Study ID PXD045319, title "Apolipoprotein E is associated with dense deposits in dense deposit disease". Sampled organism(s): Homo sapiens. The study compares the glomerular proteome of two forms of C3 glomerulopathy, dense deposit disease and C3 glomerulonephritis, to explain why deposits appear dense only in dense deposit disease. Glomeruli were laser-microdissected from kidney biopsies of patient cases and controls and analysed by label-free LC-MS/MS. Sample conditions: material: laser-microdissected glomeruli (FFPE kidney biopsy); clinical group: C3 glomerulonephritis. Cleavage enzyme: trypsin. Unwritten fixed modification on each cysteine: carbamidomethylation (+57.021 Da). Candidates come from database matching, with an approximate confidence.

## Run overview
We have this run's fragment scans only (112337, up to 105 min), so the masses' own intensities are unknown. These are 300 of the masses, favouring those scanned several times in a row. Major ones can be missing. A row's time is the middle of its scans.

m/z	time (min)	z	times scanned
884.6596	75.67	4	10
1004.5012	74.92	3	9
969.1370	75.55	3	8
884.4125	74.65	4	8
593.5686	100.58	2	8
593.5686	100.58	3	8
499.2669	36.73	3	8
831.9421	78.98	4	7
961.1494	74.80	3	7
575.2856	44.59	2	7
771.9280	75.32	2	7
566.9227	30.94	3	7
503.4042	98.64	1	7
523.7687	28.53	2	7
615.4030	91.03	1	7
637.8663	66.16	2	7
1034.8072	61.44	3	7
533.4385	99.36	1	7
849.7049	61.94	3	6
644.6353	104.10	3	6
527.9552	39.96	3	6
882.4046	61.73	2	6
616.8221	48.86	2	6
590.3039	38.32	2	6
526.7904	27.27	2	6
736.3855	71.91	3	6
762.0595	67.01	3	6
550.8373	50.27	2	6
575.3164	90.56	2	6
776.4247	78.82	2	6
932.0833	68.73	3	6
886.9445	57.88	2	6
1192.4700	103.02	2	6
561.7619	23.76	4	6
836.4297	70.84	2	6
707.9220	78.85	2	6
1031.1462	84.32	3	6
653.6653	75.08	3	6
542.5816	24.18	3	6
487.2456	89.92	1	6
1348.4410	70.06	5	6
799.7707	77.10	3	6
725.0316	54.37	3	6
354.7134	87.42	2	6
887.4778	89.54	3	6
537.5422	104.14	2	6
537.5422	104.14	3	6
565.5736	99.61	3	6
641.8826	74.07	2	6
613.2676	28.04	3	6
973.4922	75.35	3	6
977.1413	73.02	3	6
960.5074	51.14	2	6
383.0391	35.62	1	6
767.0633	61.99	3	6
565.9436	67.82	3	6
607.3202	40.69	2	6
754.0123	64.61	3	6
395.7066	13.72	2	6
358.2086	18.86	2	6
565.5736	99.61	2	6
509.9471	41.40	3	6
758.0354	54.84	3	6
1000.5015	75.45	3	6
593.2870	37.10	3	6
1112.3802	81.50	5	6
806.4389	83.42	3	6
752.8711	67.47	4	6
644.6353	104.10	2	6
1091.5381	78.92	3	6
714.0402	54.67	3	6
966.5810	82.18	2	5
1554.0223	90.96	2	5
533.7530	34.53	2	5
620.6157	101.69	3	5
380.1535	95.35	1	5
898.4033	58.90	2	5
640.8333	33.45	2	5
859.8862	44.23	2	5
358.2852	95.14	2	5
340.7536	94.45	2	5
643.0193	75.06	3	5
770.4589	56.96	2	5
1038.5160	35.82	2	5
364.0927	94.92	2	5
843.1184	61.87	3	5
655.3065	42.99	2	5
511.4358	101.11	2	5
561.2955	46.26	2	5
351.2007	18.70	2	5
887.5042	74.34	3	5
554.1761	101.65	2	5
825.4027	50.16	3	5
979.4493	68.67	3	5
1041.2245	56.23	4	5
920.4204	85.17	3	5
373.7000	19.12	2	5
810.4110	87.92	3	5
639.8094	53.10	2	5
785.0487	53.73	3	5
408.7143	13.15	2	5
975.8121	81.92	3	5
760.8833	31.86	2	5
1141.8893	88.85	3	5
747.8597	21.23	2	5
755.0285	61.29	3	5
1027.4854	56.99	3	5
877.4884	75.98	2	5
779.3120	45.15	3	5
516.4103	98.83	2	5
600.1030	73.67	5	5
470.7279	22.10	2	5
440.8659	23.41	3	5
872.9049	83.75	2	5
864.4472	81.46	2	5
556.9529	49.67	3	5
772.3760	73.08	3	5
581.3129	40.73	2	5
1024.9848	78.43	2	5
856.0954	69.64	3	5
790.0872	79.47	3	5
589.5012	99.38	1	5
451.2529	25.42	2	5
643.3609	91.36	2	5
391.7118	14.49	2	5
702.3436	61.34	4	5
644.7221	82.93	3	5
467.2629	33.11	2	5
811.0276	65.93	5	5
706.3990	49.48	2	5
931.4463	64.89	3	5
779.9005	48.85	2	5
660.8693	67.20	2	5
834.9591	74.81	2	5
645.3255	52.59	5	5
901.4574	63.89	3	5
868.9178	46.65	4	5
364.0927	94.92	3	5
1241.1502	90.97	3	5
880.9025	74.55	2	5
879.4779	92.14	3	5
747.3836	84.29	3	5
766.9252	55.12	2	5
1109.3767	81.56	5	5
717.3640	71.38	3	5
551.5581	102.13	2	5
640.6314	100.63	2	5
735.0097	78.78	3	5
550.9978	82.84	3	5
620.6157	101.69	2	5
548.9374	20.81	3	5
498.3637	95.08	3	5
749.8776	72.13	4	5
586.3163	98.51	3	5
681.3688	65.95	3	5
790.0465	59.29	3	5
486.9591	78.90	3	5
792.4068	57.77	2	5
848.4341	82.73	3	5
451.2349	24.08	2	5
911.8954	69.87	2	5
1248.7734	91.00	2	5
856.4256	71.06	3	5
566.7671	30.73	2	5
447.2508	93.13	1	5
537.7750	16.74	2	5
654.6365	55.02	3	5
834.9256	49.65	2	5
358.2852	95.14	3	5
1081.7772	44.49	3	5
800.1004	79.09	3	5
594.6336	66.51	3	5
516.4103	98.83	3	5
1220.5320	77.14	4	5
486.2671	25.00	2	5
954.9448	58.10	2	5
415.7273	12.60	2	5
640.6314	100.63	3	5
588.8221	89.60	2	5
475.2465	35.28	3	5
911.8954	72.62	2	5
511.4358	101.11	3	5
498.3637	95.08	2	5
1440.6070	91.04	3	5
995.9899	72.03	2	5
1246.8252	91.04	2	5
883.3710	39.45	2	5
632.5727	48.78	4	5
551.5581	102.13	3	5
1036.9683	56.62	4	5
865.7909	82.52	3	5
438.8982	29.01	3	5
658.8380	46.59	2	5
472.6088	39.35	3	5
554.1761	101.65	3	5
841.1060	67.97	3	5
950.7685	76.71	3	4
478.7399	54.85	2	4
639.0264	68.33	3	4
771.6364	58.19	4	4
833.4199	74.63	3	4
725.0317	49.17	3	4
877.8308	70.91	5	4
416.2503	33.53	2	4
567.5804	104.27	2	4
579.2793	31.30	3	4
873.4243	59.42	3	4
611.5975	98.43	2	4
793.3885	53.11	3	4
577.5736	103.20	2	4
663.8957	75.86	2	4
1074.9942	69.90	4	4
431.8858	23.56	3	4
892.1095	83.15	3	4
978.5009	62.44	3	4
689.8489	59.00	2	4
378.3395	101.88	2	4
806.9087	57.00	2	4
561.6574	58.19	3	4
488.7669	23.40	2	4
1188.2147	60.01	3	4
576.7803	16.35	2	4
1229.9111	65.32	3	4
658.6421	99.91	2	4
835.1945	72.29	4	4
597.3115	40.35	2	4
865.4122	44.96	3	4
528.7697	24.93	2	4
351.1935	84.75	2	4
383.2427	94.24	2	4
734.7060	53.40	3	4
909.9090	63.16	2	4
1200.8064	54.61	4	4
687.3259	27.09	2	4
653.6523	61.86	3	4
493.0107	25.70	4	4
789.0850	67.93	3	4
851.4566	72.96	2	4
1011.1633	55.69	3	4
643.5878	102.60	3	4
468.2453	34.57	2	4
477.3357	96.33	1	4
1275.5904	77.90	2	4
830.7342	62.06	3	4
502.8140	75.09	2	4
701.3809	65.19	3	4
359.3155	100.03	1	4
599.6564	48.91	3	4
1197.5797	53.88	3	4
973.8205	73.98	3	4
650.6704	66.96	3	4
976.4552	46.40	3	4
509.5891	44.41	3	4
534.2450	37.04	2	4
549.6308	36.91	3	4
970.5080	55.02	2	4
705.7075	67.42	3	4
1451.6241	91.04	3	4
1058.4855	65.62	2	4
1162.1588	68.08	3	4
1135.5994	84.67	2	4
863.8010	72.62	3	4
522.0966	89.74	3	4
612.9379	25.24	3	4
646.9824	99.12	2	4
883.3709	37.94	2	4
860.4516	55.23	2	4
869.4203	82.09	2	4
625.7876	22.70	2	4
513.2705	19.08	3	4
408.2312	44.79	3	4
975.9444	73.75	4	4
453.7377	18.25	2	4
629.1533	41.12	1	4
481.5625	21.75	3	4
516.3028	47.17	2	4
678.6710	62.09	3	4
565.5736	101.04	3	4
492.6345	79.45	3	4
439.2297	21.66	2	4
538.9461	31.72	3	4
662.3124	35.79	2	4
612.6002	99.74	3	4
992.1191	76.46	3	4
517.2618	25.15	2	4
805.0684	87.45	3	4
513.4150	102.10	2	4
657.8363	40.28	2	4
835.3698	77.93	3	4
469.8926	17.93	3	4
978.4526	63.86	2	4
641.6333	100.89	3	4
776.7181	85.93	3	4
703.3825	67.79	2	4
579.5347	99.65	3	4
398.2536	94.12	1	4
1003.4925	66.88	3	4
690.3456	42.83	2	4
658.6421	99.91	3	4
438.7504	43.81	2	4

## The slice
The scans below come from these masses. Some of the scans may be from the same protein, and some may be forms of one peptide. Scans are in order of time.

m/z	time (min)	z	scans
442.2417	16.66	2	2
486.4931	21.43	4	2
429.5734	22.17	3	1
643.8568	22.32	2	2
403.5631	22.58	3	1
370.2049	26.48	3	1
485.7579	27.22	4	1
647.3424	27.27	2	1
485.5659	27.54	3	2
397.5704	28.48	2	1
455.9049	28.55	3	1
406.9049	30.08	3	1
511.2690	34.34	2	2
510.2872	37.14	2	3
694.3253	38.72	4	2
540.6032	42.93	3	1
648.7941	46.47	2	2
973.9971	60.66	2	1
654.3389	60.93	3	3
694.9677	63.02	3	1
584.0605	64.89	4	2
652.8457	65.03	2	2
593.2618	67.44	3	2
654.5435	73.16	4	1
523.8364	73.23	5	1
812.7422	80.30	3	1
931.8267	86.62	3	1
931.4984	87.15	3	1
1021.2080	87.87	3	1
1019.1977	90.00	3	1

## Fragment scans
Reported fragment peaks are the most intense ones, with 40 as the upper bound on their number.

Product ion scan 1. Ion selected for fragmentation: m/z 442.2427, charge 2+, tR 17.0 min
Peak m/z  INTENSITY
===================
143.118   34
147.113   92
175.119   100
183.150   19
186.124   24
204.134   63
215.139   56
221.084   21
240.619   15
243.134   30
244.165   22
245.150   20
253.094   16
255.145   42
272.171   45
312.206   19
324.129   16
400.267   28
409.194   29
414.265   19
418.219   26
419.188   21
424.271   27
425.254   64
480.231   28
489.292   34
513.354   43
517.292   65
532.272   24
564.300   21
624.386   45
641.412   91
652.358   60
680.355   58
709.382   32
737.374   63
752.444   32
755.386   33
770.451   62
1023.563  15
Candidate: FRNVYGK (confidence 95%)
Fragment matches: 147.113: y1, 204.134: y2, 418.219: b3, 517.292: b4, 680.355: b5, 737.374: b6, 186.124: y2-H2O, 489.292: a4, 652.358: a5, 709.382: a6
Probable second peptide in the scan: LEQLKPR/2 at m/z 442.27, with 175.119: y1, 243.134: b2, 272.171: y2, 400.267: y3, 513.354: y4, 641.412: y5, 770.451: y6

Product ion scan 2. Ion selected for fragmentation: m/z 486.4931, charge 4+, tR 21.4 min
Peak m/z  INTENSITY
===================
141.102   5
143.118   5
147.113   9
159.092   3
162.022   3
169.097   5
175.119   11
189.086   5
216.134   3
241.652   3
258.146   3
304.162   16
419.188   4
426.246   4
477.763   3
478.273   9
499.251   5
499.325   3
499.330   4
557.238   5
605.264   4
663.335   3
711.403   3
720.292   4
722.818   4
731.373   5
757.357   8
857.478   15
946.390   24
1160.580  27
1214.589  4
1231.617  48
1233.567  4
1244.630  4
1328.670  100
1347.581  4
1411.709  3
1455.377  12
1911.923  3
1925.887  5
Candidate: K[Methyl]IKDPDASKPEDWDER (confidence 85%); or KIK[Methyl]DPDASKPEDWDER (confidence 5%)
The fragments leave the site open.
Fragment matches (best match): 175.119: y1, 304.162: y2, 419.188: y3, 605.264: y4, 720.292: y5, 946.390: y7, 1347.581: y11, 722.818: y12(2+), 499.325: b4, 711.403: b6, 241.652: b4-NH3(2+), 499.251: int PDASK, 159.092: imm. W

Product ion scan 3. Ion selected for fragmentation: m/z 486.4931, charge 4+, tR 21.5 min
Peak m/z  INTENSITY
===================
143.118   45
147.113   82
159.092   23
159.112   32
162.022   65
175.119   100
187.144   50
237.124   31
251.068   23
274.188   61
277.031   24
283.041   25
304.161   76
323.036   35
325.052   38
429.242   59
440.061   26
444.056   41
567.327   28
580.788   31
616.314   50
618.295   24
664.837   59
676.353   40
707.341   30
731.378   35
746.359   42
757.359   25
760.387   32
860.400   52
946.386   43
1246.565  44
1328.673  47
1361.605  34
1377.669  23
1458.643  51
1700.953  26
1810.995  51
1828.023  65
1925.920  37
Candidate: K[Methyl]IKDPDASKPEDWDER (confidence 35%); or anything else (confidence 65%)
Fragment matches: 175.119: y1, 304.161: y2, 946.386: y7, 159.092: imm. W

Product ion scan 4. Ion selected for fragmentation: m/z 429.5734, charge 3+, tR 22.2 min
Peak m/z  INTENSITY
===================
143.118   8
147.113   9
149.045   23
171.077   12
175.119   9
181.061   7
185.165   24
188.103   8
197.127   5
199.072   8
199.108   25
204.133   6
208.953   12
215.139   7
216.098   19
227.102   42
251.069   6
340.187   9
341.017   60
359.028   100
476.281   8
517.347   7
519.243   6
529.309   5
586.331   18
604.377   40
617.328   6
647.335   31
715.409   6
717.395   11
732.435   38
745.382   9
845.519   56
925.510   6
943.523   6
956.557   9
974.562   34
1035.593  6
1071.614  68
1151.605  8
Candidate: TNPEIQSTLRK (confidence 99%)
Fragment matches: 147.113: y1, 517.347: y4, 604.377: y5, 732.435: y6, 845.519: y7, 974.562: y8, 1071.614: y9, 216.098: b2, 715.409: y6-NH3, 956.557: y8-H2O, 199.072: b2-NH3, 188.103: a2, 340.187: int PEI

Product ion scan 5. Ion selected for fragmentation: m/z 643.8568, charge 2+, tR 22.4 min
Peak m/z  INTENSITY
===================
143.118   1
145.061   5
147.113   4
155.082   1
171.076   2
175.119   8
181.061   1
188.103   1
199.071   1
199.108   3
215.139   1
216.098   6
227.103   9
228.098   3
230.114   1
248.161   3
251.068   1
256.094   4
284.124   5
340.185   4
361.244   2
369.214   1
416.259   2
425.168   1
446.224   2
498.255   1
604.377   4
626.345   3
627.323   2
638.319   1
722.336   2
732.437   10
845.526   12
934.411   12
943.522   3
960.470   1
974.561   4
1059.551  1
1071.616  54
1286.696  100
The same neutral mass as scan 4, in a different charge state and at about the same time. Recurring here: that scan's b2, y1, y5, y6, y7, y8 and y9.
Candidate: TNPEIQSTLRK (confidence 99%)
Fragment matches: 147.113: y1, 604.377: y5, 732.437: y6, 845.526: y7, 974.561: y8, 1071.616: y9, 216.098: b2, 199.071: b2-NH3, 425.168: b4-NH3, 188.103: a2, 340.185: int PEI

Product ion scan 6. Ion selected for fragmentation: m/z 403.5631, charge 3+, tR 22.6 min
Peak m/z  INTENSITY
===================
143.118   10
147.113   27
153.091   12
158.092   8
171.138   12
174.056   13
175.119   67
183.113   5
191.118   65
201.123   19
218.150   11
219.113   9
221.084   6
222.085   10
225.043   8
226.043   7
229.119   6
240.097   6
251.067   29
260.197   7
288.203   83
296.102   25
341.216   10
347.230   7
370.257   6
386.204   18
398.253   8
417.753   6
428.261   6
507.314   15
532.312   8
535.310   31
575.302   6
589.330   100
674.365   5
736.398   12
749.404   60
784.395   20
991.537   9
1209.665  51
Candidate: RQIHVDIEAK (confidence 99%)
Fragment matches: 147.113: y1, 218.150: y2, 575.302: y5, 674.365: y6, 398.253: b3, 535.310: b4, 749.404: b6, 991.537: b8, 201.123: y2-NH3, 191.118: b3-NH3(2+), 370.257: a3, 507.314: a4
Probable second peptide in the scan: AFGGQSLK/2 at m/z 404.22, with 219.113: b2, 260.197: y2, 347.230: y3, 532.312: y5, 589.330: y6, 736.398: y7

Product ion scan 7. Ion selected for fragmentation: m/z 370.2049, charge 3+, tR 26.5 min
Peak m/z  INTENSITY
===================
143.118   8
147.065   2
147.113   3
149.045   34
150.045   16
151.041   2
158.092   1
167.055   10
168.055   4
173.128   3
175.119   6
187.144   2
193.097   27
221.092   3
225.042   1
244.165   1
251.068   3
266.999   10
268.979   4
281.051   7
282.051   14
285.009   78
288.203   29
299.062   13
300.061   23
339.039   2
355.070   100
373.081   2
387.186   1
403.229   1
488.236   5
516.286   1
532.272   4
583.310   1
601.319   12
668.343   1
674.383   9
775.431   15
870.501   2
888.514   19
Candidate: GYLTK[Methyl]EDLR (confidence 90%)
Fragment matches: 175.119: y1, 288.203: y2, 403.229: y3, 532.272: y4, 674.383: y5, 775.431: y6, 888.514: y7, 221.092: b2, 158.092: y1-NH3, 870.501: y7-H2O, 193.097: a2, 387.186: int K[Methyl]ED, 488.236: int TK[Methyl]ED

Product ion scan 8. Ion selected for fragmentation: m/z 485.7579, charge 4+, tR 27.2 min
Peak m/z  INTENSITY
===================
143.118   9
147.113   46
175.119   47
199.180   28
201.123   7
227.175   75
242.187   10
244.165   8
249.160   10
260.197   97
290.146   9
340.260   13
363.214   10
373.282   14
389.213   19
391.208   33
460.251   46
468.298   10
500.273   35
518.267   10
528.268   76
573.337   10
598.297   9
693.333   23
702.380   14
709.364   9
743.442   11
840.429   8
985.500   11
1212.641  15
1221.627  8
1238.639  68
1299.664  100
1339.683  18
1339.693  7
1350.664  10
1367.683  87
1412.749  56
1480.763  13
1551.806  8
Candidate: RYAHLSARPADEIAVDR (confidence 99%)
Fragment matches: 175.119: y1, 290.146: y2, 389.213: y3, 460.251: y4, 573.337: y5, 702.380: y6, 985.500: y9, 1212.641: y11, 1299.664: y12, 1412.749: y13, 391.208: b3, 528.268: b4, 1238.639: b11, 1367.683: b12, 1480.763: b13, 1551.806: b14, 1350.664: b12-NH3, 363.214: a3, 500.273: a4, 1339.683: a12, 201.123: int LS

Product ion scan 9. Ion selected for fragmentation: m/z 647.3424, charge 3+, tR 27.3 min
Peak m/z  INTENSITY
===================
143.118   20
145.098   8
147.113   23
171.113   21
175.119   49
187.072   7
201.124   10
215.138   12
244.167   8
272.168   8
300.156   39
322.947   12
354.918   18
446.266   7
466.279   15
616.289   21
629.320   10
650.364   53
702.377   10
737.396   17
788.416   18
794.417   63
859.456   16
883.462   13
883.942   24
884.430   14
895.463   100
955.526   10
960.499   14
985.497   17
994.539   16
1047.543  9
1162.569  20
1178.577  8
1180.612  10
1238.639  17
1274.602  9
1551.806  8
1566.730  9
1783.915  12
The same neutral mass as scan 8, in a different charge state and at about the same time. Shared peaks include scan 8's b11, b14, y1, y6 and y9.
Candidate: RYAHLSARPADEIAVDR (confidence 90%)
Fragment matches: 175.119: y1, 702.377: y6, 985.497: y9, 1783.915: y16, 955.526: b8, 1238.639: b11, 1551.806: b14, 883.462: b16(2+), 883.942: y16-NH3(2+)
Probable second peptide in the scan: LGEVTGSPSPPPR/2 at m/z 647.34, with 171.113: b2, 300.156: b3, 466.279: y4, 650.364: y6, 737.396: y7, 794.417: y8, 895.463: y9, 994.539: y10

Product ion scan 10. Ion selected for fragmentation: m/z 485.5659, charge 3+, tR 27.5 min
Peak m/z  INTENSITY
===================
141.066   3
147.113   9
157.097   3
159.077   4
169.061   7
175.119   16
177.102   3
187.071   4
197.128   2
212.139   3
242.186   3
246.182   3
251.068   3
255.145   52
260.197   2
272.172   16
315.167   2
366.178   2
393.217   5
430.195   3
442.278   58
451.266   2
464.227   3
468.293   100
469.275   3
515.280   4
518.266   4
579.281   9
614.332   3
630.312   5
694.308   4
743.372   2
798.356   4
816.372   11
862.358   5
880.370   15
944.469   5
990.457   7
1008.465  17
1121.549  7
Candidate: EGFLKGEDGEM[Oxidation]VK (confidence 99%)
Fragment matches: 147.113: y1, 246.182: y2, 393.217: y3, 579.281: y5, 694.308: y6, 880.370: y8, 1008.465: y9, 1121.549: y10, 187.071: b2, 515.280: y5-CH4SO, 630.312: y6-CH4SO, 816.372: y8-CH4SO, 862.358: y8-H2O, 944.469: y9-CH4SO, 990.457: y9-H2O, 169.061: b2-H2O, 614.332: b6-H2O, 743.372: b7-H2O, 430.195: b8-NH3(2+), 159.077: a2, 315.167: int KGE

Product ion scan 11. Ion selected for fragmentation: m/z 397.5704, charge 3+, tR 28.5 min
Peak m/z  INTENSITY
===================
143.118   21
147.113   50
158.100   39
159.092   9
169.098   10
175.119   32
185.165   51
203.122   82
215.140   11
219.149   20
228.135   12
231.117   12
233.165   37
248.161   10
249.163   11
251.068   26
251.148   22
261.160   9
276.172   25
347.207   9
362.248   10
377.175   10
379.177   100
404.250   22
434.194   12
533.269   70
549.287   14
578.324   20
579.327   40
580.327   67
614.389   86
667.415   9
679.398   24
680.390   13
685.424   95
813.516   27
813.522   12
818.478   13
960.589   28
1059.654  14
Candidate: MVFKAPIKEK (confidence 99%)
Fragment matches: 147.113: y1, 404.250: y3, 614.389: y5, 685.424: y6, 813.522: y7, 960.589: y8, 1059.654: y9, 231.117: b2, 667.415: y6-H2O, 203.122: a2, 347.207: int FKA

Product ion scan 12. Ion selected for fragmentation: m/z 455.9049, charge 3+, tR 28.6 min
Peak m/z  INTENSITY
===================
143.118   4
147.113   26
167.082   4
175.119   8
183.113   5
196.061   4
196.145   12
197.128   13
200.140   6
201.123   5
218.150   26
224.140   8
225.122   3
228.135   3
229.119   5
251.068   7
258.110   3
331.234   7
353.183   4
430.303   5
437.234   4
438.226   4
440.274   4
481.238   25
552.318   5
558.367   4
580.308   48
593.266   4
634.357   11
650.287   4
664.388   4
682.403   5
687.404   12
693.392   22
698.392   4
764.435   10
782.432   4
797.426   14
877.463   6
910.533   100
Candidate: not identified

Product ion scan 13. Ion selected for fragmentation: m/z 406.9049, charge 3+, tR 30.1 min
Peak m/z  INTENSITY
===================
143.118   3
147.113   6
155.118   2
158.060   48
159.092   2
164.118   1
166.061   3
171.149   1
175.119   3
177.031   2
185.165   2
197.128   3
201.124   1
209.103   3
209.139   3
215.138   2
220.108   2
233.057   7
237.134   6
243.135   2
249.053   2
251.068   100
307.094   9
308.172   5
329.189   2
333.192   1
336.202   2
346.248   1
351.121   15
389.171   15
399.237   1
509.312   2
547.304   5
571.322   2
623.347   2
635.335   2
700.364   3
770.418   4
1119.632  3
Candidate: VHVIFNYK[Methyl]GK (confidence 30%); or VHVIFNYKGK[Methyl] (confidence 5%); or anything else (confidence 65%)
The fragments leave the site open.
Fragment matches (best match): 147.113: y1, 346.248: y3, 509.312: y4, 623.347: y5, 770.418: y6, 1119.632: y9, 237.134: b2, 336.202: b3, 209.139: a2

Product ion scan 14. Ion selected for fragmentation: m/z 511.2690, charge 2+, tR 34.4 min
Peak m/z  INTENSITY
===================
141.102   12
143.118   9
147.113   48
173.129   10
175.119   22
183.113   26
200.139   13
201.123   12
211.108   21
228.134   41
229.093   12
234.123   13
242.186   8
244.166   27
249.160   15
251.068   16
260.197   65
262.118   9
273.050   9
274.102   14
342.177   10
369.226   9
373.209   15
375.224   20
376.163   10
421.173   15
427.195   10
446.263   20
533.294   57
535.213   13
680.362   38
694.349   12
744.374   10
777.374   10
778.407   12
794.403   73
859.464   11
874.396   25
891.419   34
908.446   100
Candidate: INNFSADIK (confidence 99%)
Fragment matches: 147.113: y1, 260.197: y2, 375.224: y3, 446.263: y4, 533.294: y5, 680.362: y6, 794.403: y7, 908.446: y8, 228.134: b2, 342.177: b3, 242.186: y2-H2O, 777.374: y7-NH3, 891.419: y8-NH3, 211.108: b2-NH3, 200.139: a2, 229.093: int NN, 234.123: int NF-CO, 262.118: int NF, 274.102: int SAD, 376.163: int NNF, 421.173: int FSAD

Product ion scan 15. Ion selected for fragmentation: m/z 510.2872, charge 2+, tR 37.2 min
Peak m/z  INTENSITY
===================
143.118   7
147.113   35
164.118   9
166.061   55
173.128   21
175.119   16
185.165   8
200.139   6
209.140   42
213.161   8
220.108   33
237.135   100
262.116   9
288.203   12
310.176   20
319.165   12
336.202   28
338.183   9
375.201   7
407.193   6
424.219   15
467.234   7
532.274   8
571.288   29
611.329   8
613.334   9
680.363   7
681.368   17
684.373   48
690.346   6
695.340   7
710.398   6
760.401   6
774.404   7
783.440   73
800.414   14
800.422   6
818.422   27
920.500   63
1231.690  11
Candidate: VHVIFNYK (confidence 99%)
Fragment matches: 147.113: y1, 310.176: y2, 424.219: y3, 571.288: y4, 684.373: y5, 783.440: y6, 920.500: y7, 237.135: b2, 336.202: b3, 710.398: b6, 407.193: y3-NH3, 209.140: a2, 185.165: int VI-CO, 213.161: int VI, 262.116: int FN, 375.201: int IFN

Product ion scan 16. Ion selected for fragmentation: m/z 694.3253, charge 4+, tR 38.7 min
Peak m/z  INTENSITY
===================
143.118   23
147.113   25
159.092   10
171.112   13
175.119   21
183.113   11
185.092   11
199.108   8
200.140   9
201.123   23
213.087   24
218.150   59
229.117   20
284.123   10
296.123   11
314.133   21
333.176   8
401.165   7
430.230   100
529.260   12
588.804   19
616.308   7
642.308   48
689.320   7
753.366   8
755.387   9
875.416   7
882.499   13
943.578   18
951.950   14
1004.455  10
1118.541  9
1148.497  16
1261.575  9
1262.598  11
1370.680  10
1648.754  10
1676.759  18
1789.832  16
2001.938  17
Candidate: IDDPTDSKPEDWDK[Methyl]PEHIPDPDAK (confidence 25%); or anything else (confidence 75%)
Fragment matches: 147.113: y1, 218.150: y2, 333.176: y3, 430.230: y4, 642.308: y6, 755.387: y7, 1118.541: y10, 1676.759: y14, 951.950: y16(2+), 229.117: b2, 200.140: y2-H2O, 875.416: y8-NH3, 1004.455: y9-NH3, 201.123: a2, 171.112: int PT-CO, 185.092: int DP-CO, 199.108: int PT, 213.087: int DP, 284.123: int PDA, 296.123: int DPT-H2O, 314.133: int DPT, 401.165: int PTDS, 529.260: int PTDSK, 689.320: int PEHIPD, 159.092: imm. W

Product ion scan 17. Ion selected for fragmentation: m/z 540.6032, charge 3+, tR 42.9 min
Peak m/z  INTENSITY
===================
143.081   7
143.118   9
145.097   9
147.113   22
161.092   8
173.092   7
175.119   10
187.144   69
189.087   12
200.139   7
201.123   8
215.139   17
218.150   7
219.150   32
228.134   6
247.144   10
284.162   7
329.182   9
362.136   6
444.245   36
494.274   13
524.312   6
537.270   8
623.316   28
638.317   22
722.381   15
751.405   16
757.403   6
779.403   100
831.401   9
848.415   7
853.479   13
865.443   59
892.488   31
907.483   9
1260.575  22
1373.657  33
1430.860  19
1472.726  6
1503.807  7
Candidate: no peptide assigned

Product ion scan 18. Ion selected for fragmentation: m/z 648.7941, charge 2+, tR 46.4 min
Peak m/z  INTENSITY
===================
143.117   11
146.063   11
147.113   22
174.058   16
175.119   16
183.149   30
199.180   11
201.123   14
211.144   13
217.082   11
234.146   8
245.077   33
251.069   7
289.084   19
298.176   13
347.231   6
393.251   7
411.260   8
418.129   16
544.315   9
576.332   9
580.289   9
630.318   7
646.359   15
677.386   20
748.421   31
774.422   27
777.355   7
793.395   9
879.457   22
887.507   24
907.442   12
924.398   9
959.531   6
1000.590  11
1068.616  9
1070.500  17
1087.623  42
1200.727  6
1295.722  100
Candidate: [Acetyl]-MDEMATTQISK (confidence 99%)
Fragment matches: 147.113: y1, 234.146: y2, 347.231: y3, 576.332: y5, 677.386: y6, 748.421: y7, 879.457: y8, 174.058: b1, 289.084: b2, 418.129: b3, 146.063: a1

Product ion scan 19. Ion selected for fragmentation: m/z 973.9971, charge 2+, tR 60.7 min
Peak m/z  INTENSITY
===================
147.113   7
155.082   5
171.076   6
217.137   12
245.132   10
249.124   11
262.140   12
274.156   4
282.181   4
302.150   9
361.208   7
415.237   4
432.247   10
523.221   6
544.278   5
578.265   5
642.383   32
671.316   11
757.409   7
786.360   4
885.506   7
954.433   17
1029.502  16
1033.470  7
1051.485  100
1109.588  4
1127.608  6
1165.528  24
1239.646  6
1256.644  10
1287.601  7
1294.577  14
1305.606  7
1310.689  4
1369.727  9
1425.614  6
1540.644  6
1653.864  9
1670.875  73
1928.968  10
Candidate: EFPGFLENQKDPLAVDK (confidence 99%)
Fragment matches: 147.113: y1, 262.140: y2, 361.208: y3, 432.247: y4, 642.383: y6, 757.409: y7, 885.506: y8, 1127.608: y10, 1256.644: y11, 1369.727: y12, 1670.875: y15, 578.265: b5, 1305.606: b11, 1109.588: y10-H2O, 1653.864: y15-NH3, 1287.601: b11-H2O, 249.124: a2, 155.082: int PG, 282.181: int PLA, 302.150: int FPG, 415.237: int PGFL, 544.278: int PGFLE
Probable second peptide in the scan: MLYDMENPPADEYFGR/2 at m/z 974.42, with 245.132: b2, 523.221: b4, 671.316: y5, 954.433: y8, 1051.485: y9, 1165.528: y10, 1294.577: y11, 1425.614: y12, 1540.644: y13

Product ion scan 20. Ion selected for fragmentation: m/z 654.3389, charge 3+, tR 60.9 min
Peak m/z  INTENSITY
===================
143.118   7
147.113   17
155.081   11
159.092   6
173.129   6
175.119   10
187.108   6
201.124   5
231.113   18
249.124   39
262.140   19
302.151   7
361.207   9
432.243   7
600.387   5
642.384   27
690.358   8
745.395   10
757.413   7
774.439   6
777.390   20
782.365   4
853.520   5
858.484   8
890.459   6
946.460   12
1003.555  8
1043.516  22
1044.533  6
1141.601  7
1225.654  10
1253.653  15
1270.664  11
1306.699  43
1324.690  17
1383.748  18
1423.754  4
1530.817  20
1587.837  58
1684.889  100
Against scan 19, this peptide measures about 14.02 Da heavier. Recurring here: that scan's y1, y2, y3, y4, y6 and y7. Moved by the same mass: that scan's y11 to 1270.664, y12 to 1383.748, y15 to 1684.889.
Candidate: EFPGFLENQK[Methyl]DPLAVDK (confidence 75%); or EFPGFLE[Methyl]NQKDPLAVDK (confidence 10%); or anything else (confidence 15%)
The fragments leave the site open.
Fragment matches (best match): 147.113: y1, 262.140: y2, 361.207: y3, 432.243: y4, 642.384: y6, 757.413: y7, 1270.664: y11, 1383.748: y12, 1530.817: y13, 1587.837: y14, 1684.889: y15, 249.124: a2, 155.081: int PG, 302.151: int FPG

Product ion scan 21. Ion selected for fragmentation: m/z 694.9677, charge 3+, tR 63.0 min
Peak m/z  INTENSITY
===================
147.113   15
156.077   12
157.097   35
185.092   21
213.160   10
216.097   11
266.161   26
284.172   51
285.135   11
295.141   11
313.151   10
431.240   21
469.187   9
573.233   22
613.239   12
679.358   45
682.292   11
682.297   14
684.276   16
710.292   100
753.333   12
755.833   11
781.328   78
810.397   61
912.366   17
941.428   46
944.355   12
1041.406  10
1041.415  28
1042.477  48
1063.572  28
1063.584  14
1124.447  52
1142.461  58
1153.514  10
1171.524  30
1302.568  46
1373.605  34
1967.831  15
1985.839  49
Candidate: PSQMEHAMETMMFTFHK (confidence 99%)
Fragment matches: 147.113: y1, 284.172: y2, 431.240: y3, 679.358: y5, 810.397: y6, 1042.477: y8, 1171.524: y9, 1302.568: y10, 1373.605: y11, 755.833: y12(2+), 1985.839: y16, 185.092: b2, 313.151: b3, 573.233: b5, 710.292: b6, 781.328: b7, 912.366: b8, 1041.415: b9, 1142.461: b10, 266.161: y2-H2O, 1153.514: y9-H2O, 1967.831: y16-H2O, 295.141: b3-H2O, 1124.447: b10-H2O, 157.097: a2, 682.297: a6, 753.333: a7, 216.097: int SQ, 285.135: int FH, 469.187: int MEHA

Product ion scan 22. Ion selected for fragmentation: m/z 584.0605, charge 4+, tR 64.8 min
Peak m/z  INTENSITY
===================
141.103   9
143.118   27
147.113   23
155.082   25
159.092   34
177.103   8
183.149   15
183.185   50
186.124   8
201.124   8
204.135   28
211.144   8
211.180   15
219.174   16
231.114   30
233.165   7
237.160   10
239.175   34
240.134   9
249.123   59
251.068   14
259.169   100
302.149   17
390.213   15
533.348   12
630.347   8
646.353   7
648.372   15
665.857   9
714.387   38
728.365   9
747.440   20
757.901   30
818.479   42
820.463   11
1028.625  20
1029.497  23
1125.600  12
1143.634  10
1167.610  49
Candidate: EFPGFLENQKDPLAVDK[Methyl]IMK (confidence 35%); or anything else (confidence 65%)
Fragment matches: 147.113: y1, 533.348: y4, 648.372: y5, 747.440: y6, 818.479: y7, 1028.625: y9, 1143.634: y10, 249.123: a2, 302.149: int FPG

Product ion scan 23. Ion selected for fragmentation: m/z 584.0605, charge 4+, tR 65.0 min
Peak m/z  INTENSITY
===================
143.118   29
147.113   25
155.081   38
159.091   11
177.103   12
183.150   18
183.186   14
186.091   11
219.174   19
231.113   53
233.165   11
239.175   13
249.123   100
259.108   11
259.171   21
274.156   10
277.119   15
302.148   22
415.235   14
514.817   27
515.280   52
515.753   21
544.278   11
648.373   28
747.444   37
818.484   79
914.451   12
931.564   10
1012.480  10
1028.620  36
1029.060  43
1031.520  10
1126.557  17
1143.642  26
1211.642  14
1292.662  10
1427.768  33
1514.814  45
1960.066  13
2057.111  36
Candidate: EFPGFLENQKDPLAVDK[Methyl]IMK (confidence 30%); or anything else (confidence 70%)
Fragment matches: 147.113: y1, 648.373: y5, 747.444: y6, 818.484: y7, 931.564: y8, 1028.620: y9, 514.817: y9(2+), 1143.642: y10, 1960.066: y17, 2057.111: y18, 1029.060: y18(2+), 277.119: b2, 259.108: b2-H2O, 249.123: a2, 155.081: int PG, 302.148: int FPG, 415.235: int PGFL, 544.278: int PGFLE

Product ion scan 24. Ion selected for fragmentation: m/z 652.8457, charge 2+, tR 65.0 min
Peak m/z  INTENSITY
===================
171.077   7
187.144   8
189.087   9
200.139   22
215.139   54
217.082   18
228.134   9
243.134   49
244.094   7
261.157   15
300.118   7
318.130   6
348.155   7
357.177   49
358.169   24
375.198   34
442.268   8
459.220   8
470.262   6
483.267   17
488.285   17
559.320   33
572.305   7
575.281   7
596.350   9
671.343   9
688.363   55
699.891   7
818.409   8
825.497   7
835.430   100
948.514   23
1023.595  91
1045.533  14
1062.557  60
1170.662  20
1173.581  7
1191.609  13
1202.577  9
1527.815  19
Candidate: LENLFEALNNK (confidence 99%)
Fragment matches: 261.157: y2, 375.198: y3, 488.285: y4, 559.320: y5, 688.363: y6, 835.430: y7, 948.514: y8, 1062.557: y9, 1191.609: y10, 243.134: b2, 357.177: b3, 470.262: b4, 358.169: y3-NH3, 671.343: y6-NH3, 818.409: y7-NH3, 1045.533: y9-NH3, 1173.581: y10-H2O, 215.139: a2, 442.268: a4, 200.139: int NL-CO, 228.134: int NL, 244.094: int EN, 348.155: int FEA

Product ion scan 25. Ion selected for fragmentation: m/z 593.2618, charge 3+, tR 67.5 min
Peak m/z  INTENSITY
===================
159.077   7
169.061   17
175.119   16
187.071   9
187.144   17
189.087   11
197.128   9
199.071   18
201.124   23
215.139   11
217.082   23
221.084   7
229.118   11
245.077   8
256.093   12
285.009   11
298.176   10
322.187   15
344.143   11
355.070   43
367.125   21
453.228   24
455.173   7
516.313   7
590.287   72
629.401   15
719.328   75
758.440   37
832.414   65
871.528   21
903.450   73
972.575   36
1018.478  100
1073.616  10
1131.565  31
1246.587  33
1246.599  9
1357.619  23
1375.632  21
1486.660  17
Candidate: EGSEEDLDALEHMFR (confidence 99%)
Fragment matches: 175.119: y1, 322.187: y2, 453.228: y3, 590.287: y4, 719.328: y5, 832.414: y6, 903.450: y7, 1018.478: y8, 1131.565: y9, 1246.587: y10, 1375.632: y11, 187.071: b2, 1357.619: y11-H2O, 1486.660: y12-H2O, 169.061: b2-H2O, 256.093: b3-H2O, 159.077: a2, 189.087: int SE-CO, 199.071: int SE-H2O, 201.124: int DL-CO, 217.082: int SE, 229.118: int DL, 245.077: int ED, 344.143: int DLD
Probable second peptide in the scan: LTTLELLEVR/2 at m/z 593.86, with 215.139: b2, 516.313: y4, 629.401: y5, 758.440: y6, 871.528: y7, 972.575: y8, 1073.616: y9

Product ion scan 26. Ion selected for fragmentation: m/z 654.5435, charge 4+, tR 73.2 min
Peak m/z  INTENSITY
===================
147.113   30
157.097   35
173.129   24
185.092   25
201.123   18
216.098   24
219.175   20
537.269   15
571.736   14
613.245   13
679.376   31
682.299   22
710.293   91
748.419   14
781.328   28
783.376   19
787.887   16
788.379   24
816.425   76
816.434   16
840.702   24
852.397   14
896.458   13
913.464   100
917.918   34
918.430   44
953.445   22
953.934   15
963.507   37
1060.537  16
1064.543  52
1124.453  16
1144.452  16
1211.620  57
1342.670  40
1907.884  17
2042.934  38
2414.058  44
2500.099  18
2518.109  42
Against scan 21, this peptide measures about 532.26 Da heavier. Shared peaks include that scan's b2, b6, b7 and y1. Shifted by that mass: that scan's y2 to 816.434 (y7 here), y3 to 963.507 (y8 here), y5 to 1211.620 (y10 here), y6 to 1342.670 (y11 here), y16 to 2518.109 (y21 here).
Candidate: PSQMEHAMETMMFTFHK[Methyl]FAGDK (confidence 90%)
Fragment matches: 147.113: y1, 537.269: y5, 679.376: y6, 816.434: y7, 963.507: y8, 1064.543: y9, 1211.620: y10, 1342.670: y11, 787.887: y13(2+), 852.397: y14(2+), 917.918: y15(2+), 953.445: y16(2+), 2042.934: y17, 2518.109: y21, 185.092: b2, 710.293: b6, 781.328: b7, 571.736: b10(2+), 2414.058: y20-NH3, 2500.099: y21-H2O, 1124.453: b10-H2O, 157.097: a2, 682.299: a6, 216.098: int SQ

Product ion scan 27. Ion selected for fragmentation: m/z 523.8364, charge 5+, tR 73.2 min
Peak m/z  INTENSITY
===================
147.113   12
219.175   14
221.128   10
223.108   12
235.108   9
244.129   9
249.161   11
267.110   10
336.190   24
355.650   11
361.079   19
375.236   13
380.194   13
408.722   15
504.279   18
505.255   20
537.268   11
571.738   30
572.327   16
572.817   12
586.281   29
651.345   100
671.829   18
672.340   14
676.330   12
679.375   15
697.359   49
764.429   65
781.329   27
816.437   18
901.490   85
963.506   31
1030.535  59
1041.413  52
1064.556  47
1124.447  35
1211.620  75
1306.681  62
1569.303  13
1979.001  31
The same neutral mass as scan 26, at another charge and at about the same time. The peaks in common include that scan's b10(2+), y1, y5, y6, y7, y8, y9 and y10.
Candidate: PSQMEHAMETMMFTFHK[Methyl]FAGDK (confidence 90%)
Fragment matches: 147.113: y1, 537.268: y5, 679.375: y6, 816.437: y7, 408.722: y7(2+), 963.506: y8, 1064.556: y9, 1211.620: y10, 671.829: y11(2+), 355.650: b6(2+), 781.329: b7, 1041.413: b9, 571.738: b10(2+), 244.129: y2-H2O, 1124.447: b10-H2O

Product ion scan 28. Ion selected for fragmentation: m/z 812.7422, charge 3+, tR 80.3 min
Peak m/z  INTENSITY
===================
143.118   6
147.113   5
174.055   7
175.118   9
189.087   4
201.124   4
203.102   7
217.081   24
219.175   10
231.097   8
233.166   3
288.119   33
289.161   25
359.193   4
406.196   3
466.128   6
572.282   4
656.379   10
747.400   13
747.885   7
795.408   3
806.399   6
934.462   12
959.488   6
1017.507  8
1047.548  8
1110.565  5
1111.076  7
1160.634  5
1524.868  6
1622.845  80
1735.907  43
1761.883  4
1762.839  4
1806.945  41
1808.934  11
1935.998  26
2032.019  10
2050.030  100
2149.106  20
Candidate: TDAVNEALESLESVLRHPADNR (confidence 99%)
Fragment matches: 175.118: y1, 289.161: y2, 572.282: y5, 747.400: y13(2+), 1622.845: y14, 1735.907: y15, 1806.945: y16, 1935.998: y17, 2050.030: y18, 2149.106: y19, 1110.565: y20(2+), 217.081: b2, 288.119: b3, 959.488: y17-H2O(2+), 2032.019: y18-H2O, 189.087: a2, 201.124: int SL, 1111.076: y20(2+) iso1

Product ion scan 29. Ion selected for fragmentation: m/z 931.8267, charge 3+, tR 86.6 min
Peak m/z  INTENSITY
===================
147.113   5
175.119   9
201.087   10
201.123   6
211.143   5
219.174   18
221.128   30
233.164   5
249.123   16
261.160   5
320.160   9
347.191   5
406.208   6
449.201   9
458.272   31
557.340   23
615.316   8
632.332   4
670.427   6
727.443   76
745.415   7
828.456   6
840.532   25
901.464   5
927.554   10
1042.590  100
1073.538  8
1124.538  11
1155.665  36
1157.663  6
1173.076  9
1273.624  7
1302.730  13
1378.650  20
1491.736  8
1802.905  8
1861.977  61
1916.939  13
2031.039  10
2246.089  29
Candidate: FGLNTVLTTDNSDLFIN[Deamidated]SIGIVPSVR (confidence 98%)
Fragment matches: 175.119: y1, 458.272: y4, 557.340: y5, 670.427: y6, 727.443: y7, 840.532: y8, 927.554: y9, 1042.590: y10, 1155.665: y11, 1302.730: y12, 632.332: b6, 745.415: b7, 1378.650: b13, 1491.736: b14, 221.128: y4-NH3(2+), 2031.039: y19-H2O, 615.316: b6-NH3, 828.456: b8-H2O, 201.123: int TV, 233.164: int LF-CO, 261.160: int LF

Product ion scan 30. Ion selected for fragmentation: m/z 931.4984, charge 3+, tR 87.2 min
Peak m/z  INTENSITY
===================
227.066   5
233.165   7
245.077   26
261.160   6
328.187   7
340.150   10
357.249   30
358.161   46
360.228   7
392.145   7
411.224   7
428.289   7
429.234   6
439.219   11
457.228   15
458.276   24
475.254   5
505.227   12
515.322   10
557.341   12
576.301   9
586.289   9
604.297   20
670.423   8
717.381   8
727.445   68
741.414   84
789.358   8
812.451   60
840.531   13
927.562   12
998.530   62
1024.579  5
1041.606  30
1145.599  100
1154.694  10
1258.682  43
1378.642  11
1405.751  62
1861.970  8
Relative to scan 29, the neutral mass is about 0.98 Da lighter. Shared peaks include that scan's b13, y4, y5, y6, y7, y8 and y9. Shifted by that mass: that scan's y10 to 1041.606, y11 to 1154.694.
Candidate: FGLNTVLTTDNSDLFINSIGIVPSVR (confidence 90%)
Fragment matches: 458.276: y4, 557.341: y5, 670.423: y6, 727.445: y7, 840.531: y8, 927.562: y9, 1041.606: y10, 1154.694: y11, 1378.642: b13, 1024.579: y10-NH3
Probable second peptide in the scan: EDLVFIFWAPESAPLK/2 at m/z 931.49, with 245.077: b2, 357.249: y3, 358.161: b3, 428.289: y4, 457.228: b4, 515.322: y5, 604.297: b5, 717.381: b6, 741.414: y7, 812.451: y8, 998.530: y9, 1145.599: y10, 1258.682: y11, 1405.751: y12

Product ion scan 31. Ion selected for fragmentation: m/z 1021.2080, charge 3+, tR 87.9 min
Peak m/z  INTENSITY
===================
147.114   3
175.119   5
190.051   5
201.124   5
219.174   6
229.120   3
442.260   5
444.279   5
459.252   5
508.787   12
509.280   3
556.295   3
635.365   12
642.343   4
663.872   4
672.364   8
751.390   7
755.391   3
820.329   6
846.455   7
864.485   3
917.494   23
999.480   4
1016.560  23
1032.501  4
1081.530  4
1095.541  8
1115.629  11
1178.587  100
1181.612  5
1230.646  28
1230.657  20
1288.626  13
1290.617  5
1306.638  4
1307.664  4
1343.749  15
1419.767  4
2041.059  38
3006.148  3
Candidate: no peptide assigned

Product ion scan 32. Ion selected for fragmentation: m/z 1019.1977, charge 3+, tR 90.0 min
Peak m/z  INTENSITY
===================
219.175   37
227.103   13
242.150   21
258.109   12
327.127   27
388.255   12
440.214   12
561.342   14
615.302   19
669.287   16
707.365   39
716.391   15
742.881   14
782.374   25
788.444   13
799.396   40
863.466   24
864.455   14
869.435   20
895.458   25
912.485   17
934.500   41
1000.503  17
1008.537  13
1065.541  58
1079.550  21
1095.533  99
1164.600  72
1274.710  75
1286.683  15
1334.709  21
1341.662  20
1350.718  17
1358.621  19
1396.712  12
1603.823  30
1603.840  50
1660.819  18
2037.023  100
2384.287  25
Candidate: QISDNQILLQELGPGDGIVMAFDNVLQK (confidence 90%)
Fragment matches: 388.255: y3, 716.391: y6, 863.466: y7, 934.500: y8, 1065.541: y9, 1164.600: y10, 1334.709: y12, 1603.823: y15, 1660.819: y16, 242.150: b2, 799.396: b7, 912.485: b8, 669.287: b6-NH3, 782.374: b7-NH3, 895.458: b8-NH3, 1008.537: b9-NH3, 327.127: int GPGD, 440.214: int PGDGI

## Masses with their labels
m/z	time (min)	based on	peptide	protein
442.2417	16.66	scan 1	FRNVYGK	CORO2B
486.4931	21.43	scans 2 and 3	K[Methyl]IKDPDASKPEDWDER (site uncertain)	CALR
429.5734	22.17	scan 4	TNPEIQSTLRK	CASP14, a contaminant
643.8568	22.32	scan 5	TNPEIQSTLRK	CASP14, a contaminant
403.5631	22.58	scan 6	RQIHVDIEAK	UTRN
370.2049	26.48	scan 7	GYLTK[Methyl]EDLR	S100A10
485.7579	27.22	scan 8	RYAHLSARPADEIAVDR	FSCN1
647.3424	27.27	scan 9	RYAHLSARPADEIAVDR	FSCN1
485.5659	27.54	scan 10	EGFLKGEDGEM[Oxidation]VK	CASP14, a contaminant
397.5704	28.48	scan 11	MVFKAPIKEK	CORO2B
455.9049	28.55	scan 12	unlabelled	-
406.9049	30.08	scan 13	VHVIFNYK[Methyl]GK (only a guess)	CALR, if the peptide is right
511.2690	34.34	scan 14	INNFSADIK	PLS3
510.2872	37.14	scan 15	VHVIFNYK	CALR
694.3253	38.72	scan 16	IDDPTDSKPEDWDK[Methyl]PEHIPDPDAK (only a guess)	CALR, if the peptide is right
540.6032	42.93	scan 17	unlabelled	-
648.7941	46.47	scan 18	[Acetyl]-MDEMATTQISK	PLS3
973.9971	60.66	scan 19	EFPGFLENQKDPLAVDK	S100A10
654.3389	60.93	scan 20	EFPGFLENQK[Methyl]DPLAVDK (site uncertain)	S100A10
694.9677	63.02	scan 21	PSQMEHAMETMMFTFHK	S100A10
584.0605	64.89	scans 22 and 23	EFPGFLENQKDPLAVDK[Methyl]IMK (only a guess)	S100A10, if the peptide is right
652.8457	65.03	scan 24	LENLFEALNNK	CASP14, a contaminant
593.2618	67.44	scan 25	EGSEEDLDALEHMFR	CASP14, a contaminant
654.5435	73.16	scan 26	PSQMEHAMETMMFTFHK[Methyl]FAGDK	S100A10
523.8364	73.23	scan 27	PSQMEHAMETMMFTFHK[Methyl]FAGDK	S100A10
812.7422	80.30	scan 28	TDAVNEALESLESVLRHPADNR	UTRN
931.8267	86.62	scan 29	FGLNTVLTTDNSDLFIN[Deamidated]SIGIVPSVR	PCYOX1
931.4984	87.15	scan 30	FGLNTVLTTDNSDLFINSIGIVPSVR	PCYOX1
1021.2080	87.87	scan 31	unlabelled	-
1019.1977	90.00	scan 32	QISDNQILLQELGPGDGIVMAFDNVLQK	UTRN

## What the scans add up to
- Scans 1 and 11: 2 peptides of Coronin-2B (CORO2B, Q9UQ03). These scans cover residues 17-23 and 407-416 of its 480 residues.
- Scans 2 and 15: 2 peptides of Calreticulin (CALR, P27797). These scans cover residues 144-151 and 207-222 of its 417 residues. Scans 3, 13 and 16 may belong here too.
- Scans 4, 5, 10, 24 and 25: 4 peptides of Caspase-14 (CASP14, P31944), a common contaminant. These scans cover residues 30-44, 92-115 and 227-237 of its 242 residues.
- Scans 6, 28 and 32: 3 peptides of Utrophin (UTRN, P46939). These scans cover residues 680-689, 1266-1287 and 2373-2400 of its 3433 residues.
- Scans 7, 19, 20, 21, 26 and 27: 4 peptides of Protein S100-A10 (S100A10, P60903). These scans cover residues 2-32 and 38-54 of its 97 residues. Scans 22 and 23 may belong here too.
- Scans 14 and 18: 2 peptides of Plastin-3 (PLS3, P13797). These scans cover residues 1-11 and 289-297 of its 630 residues.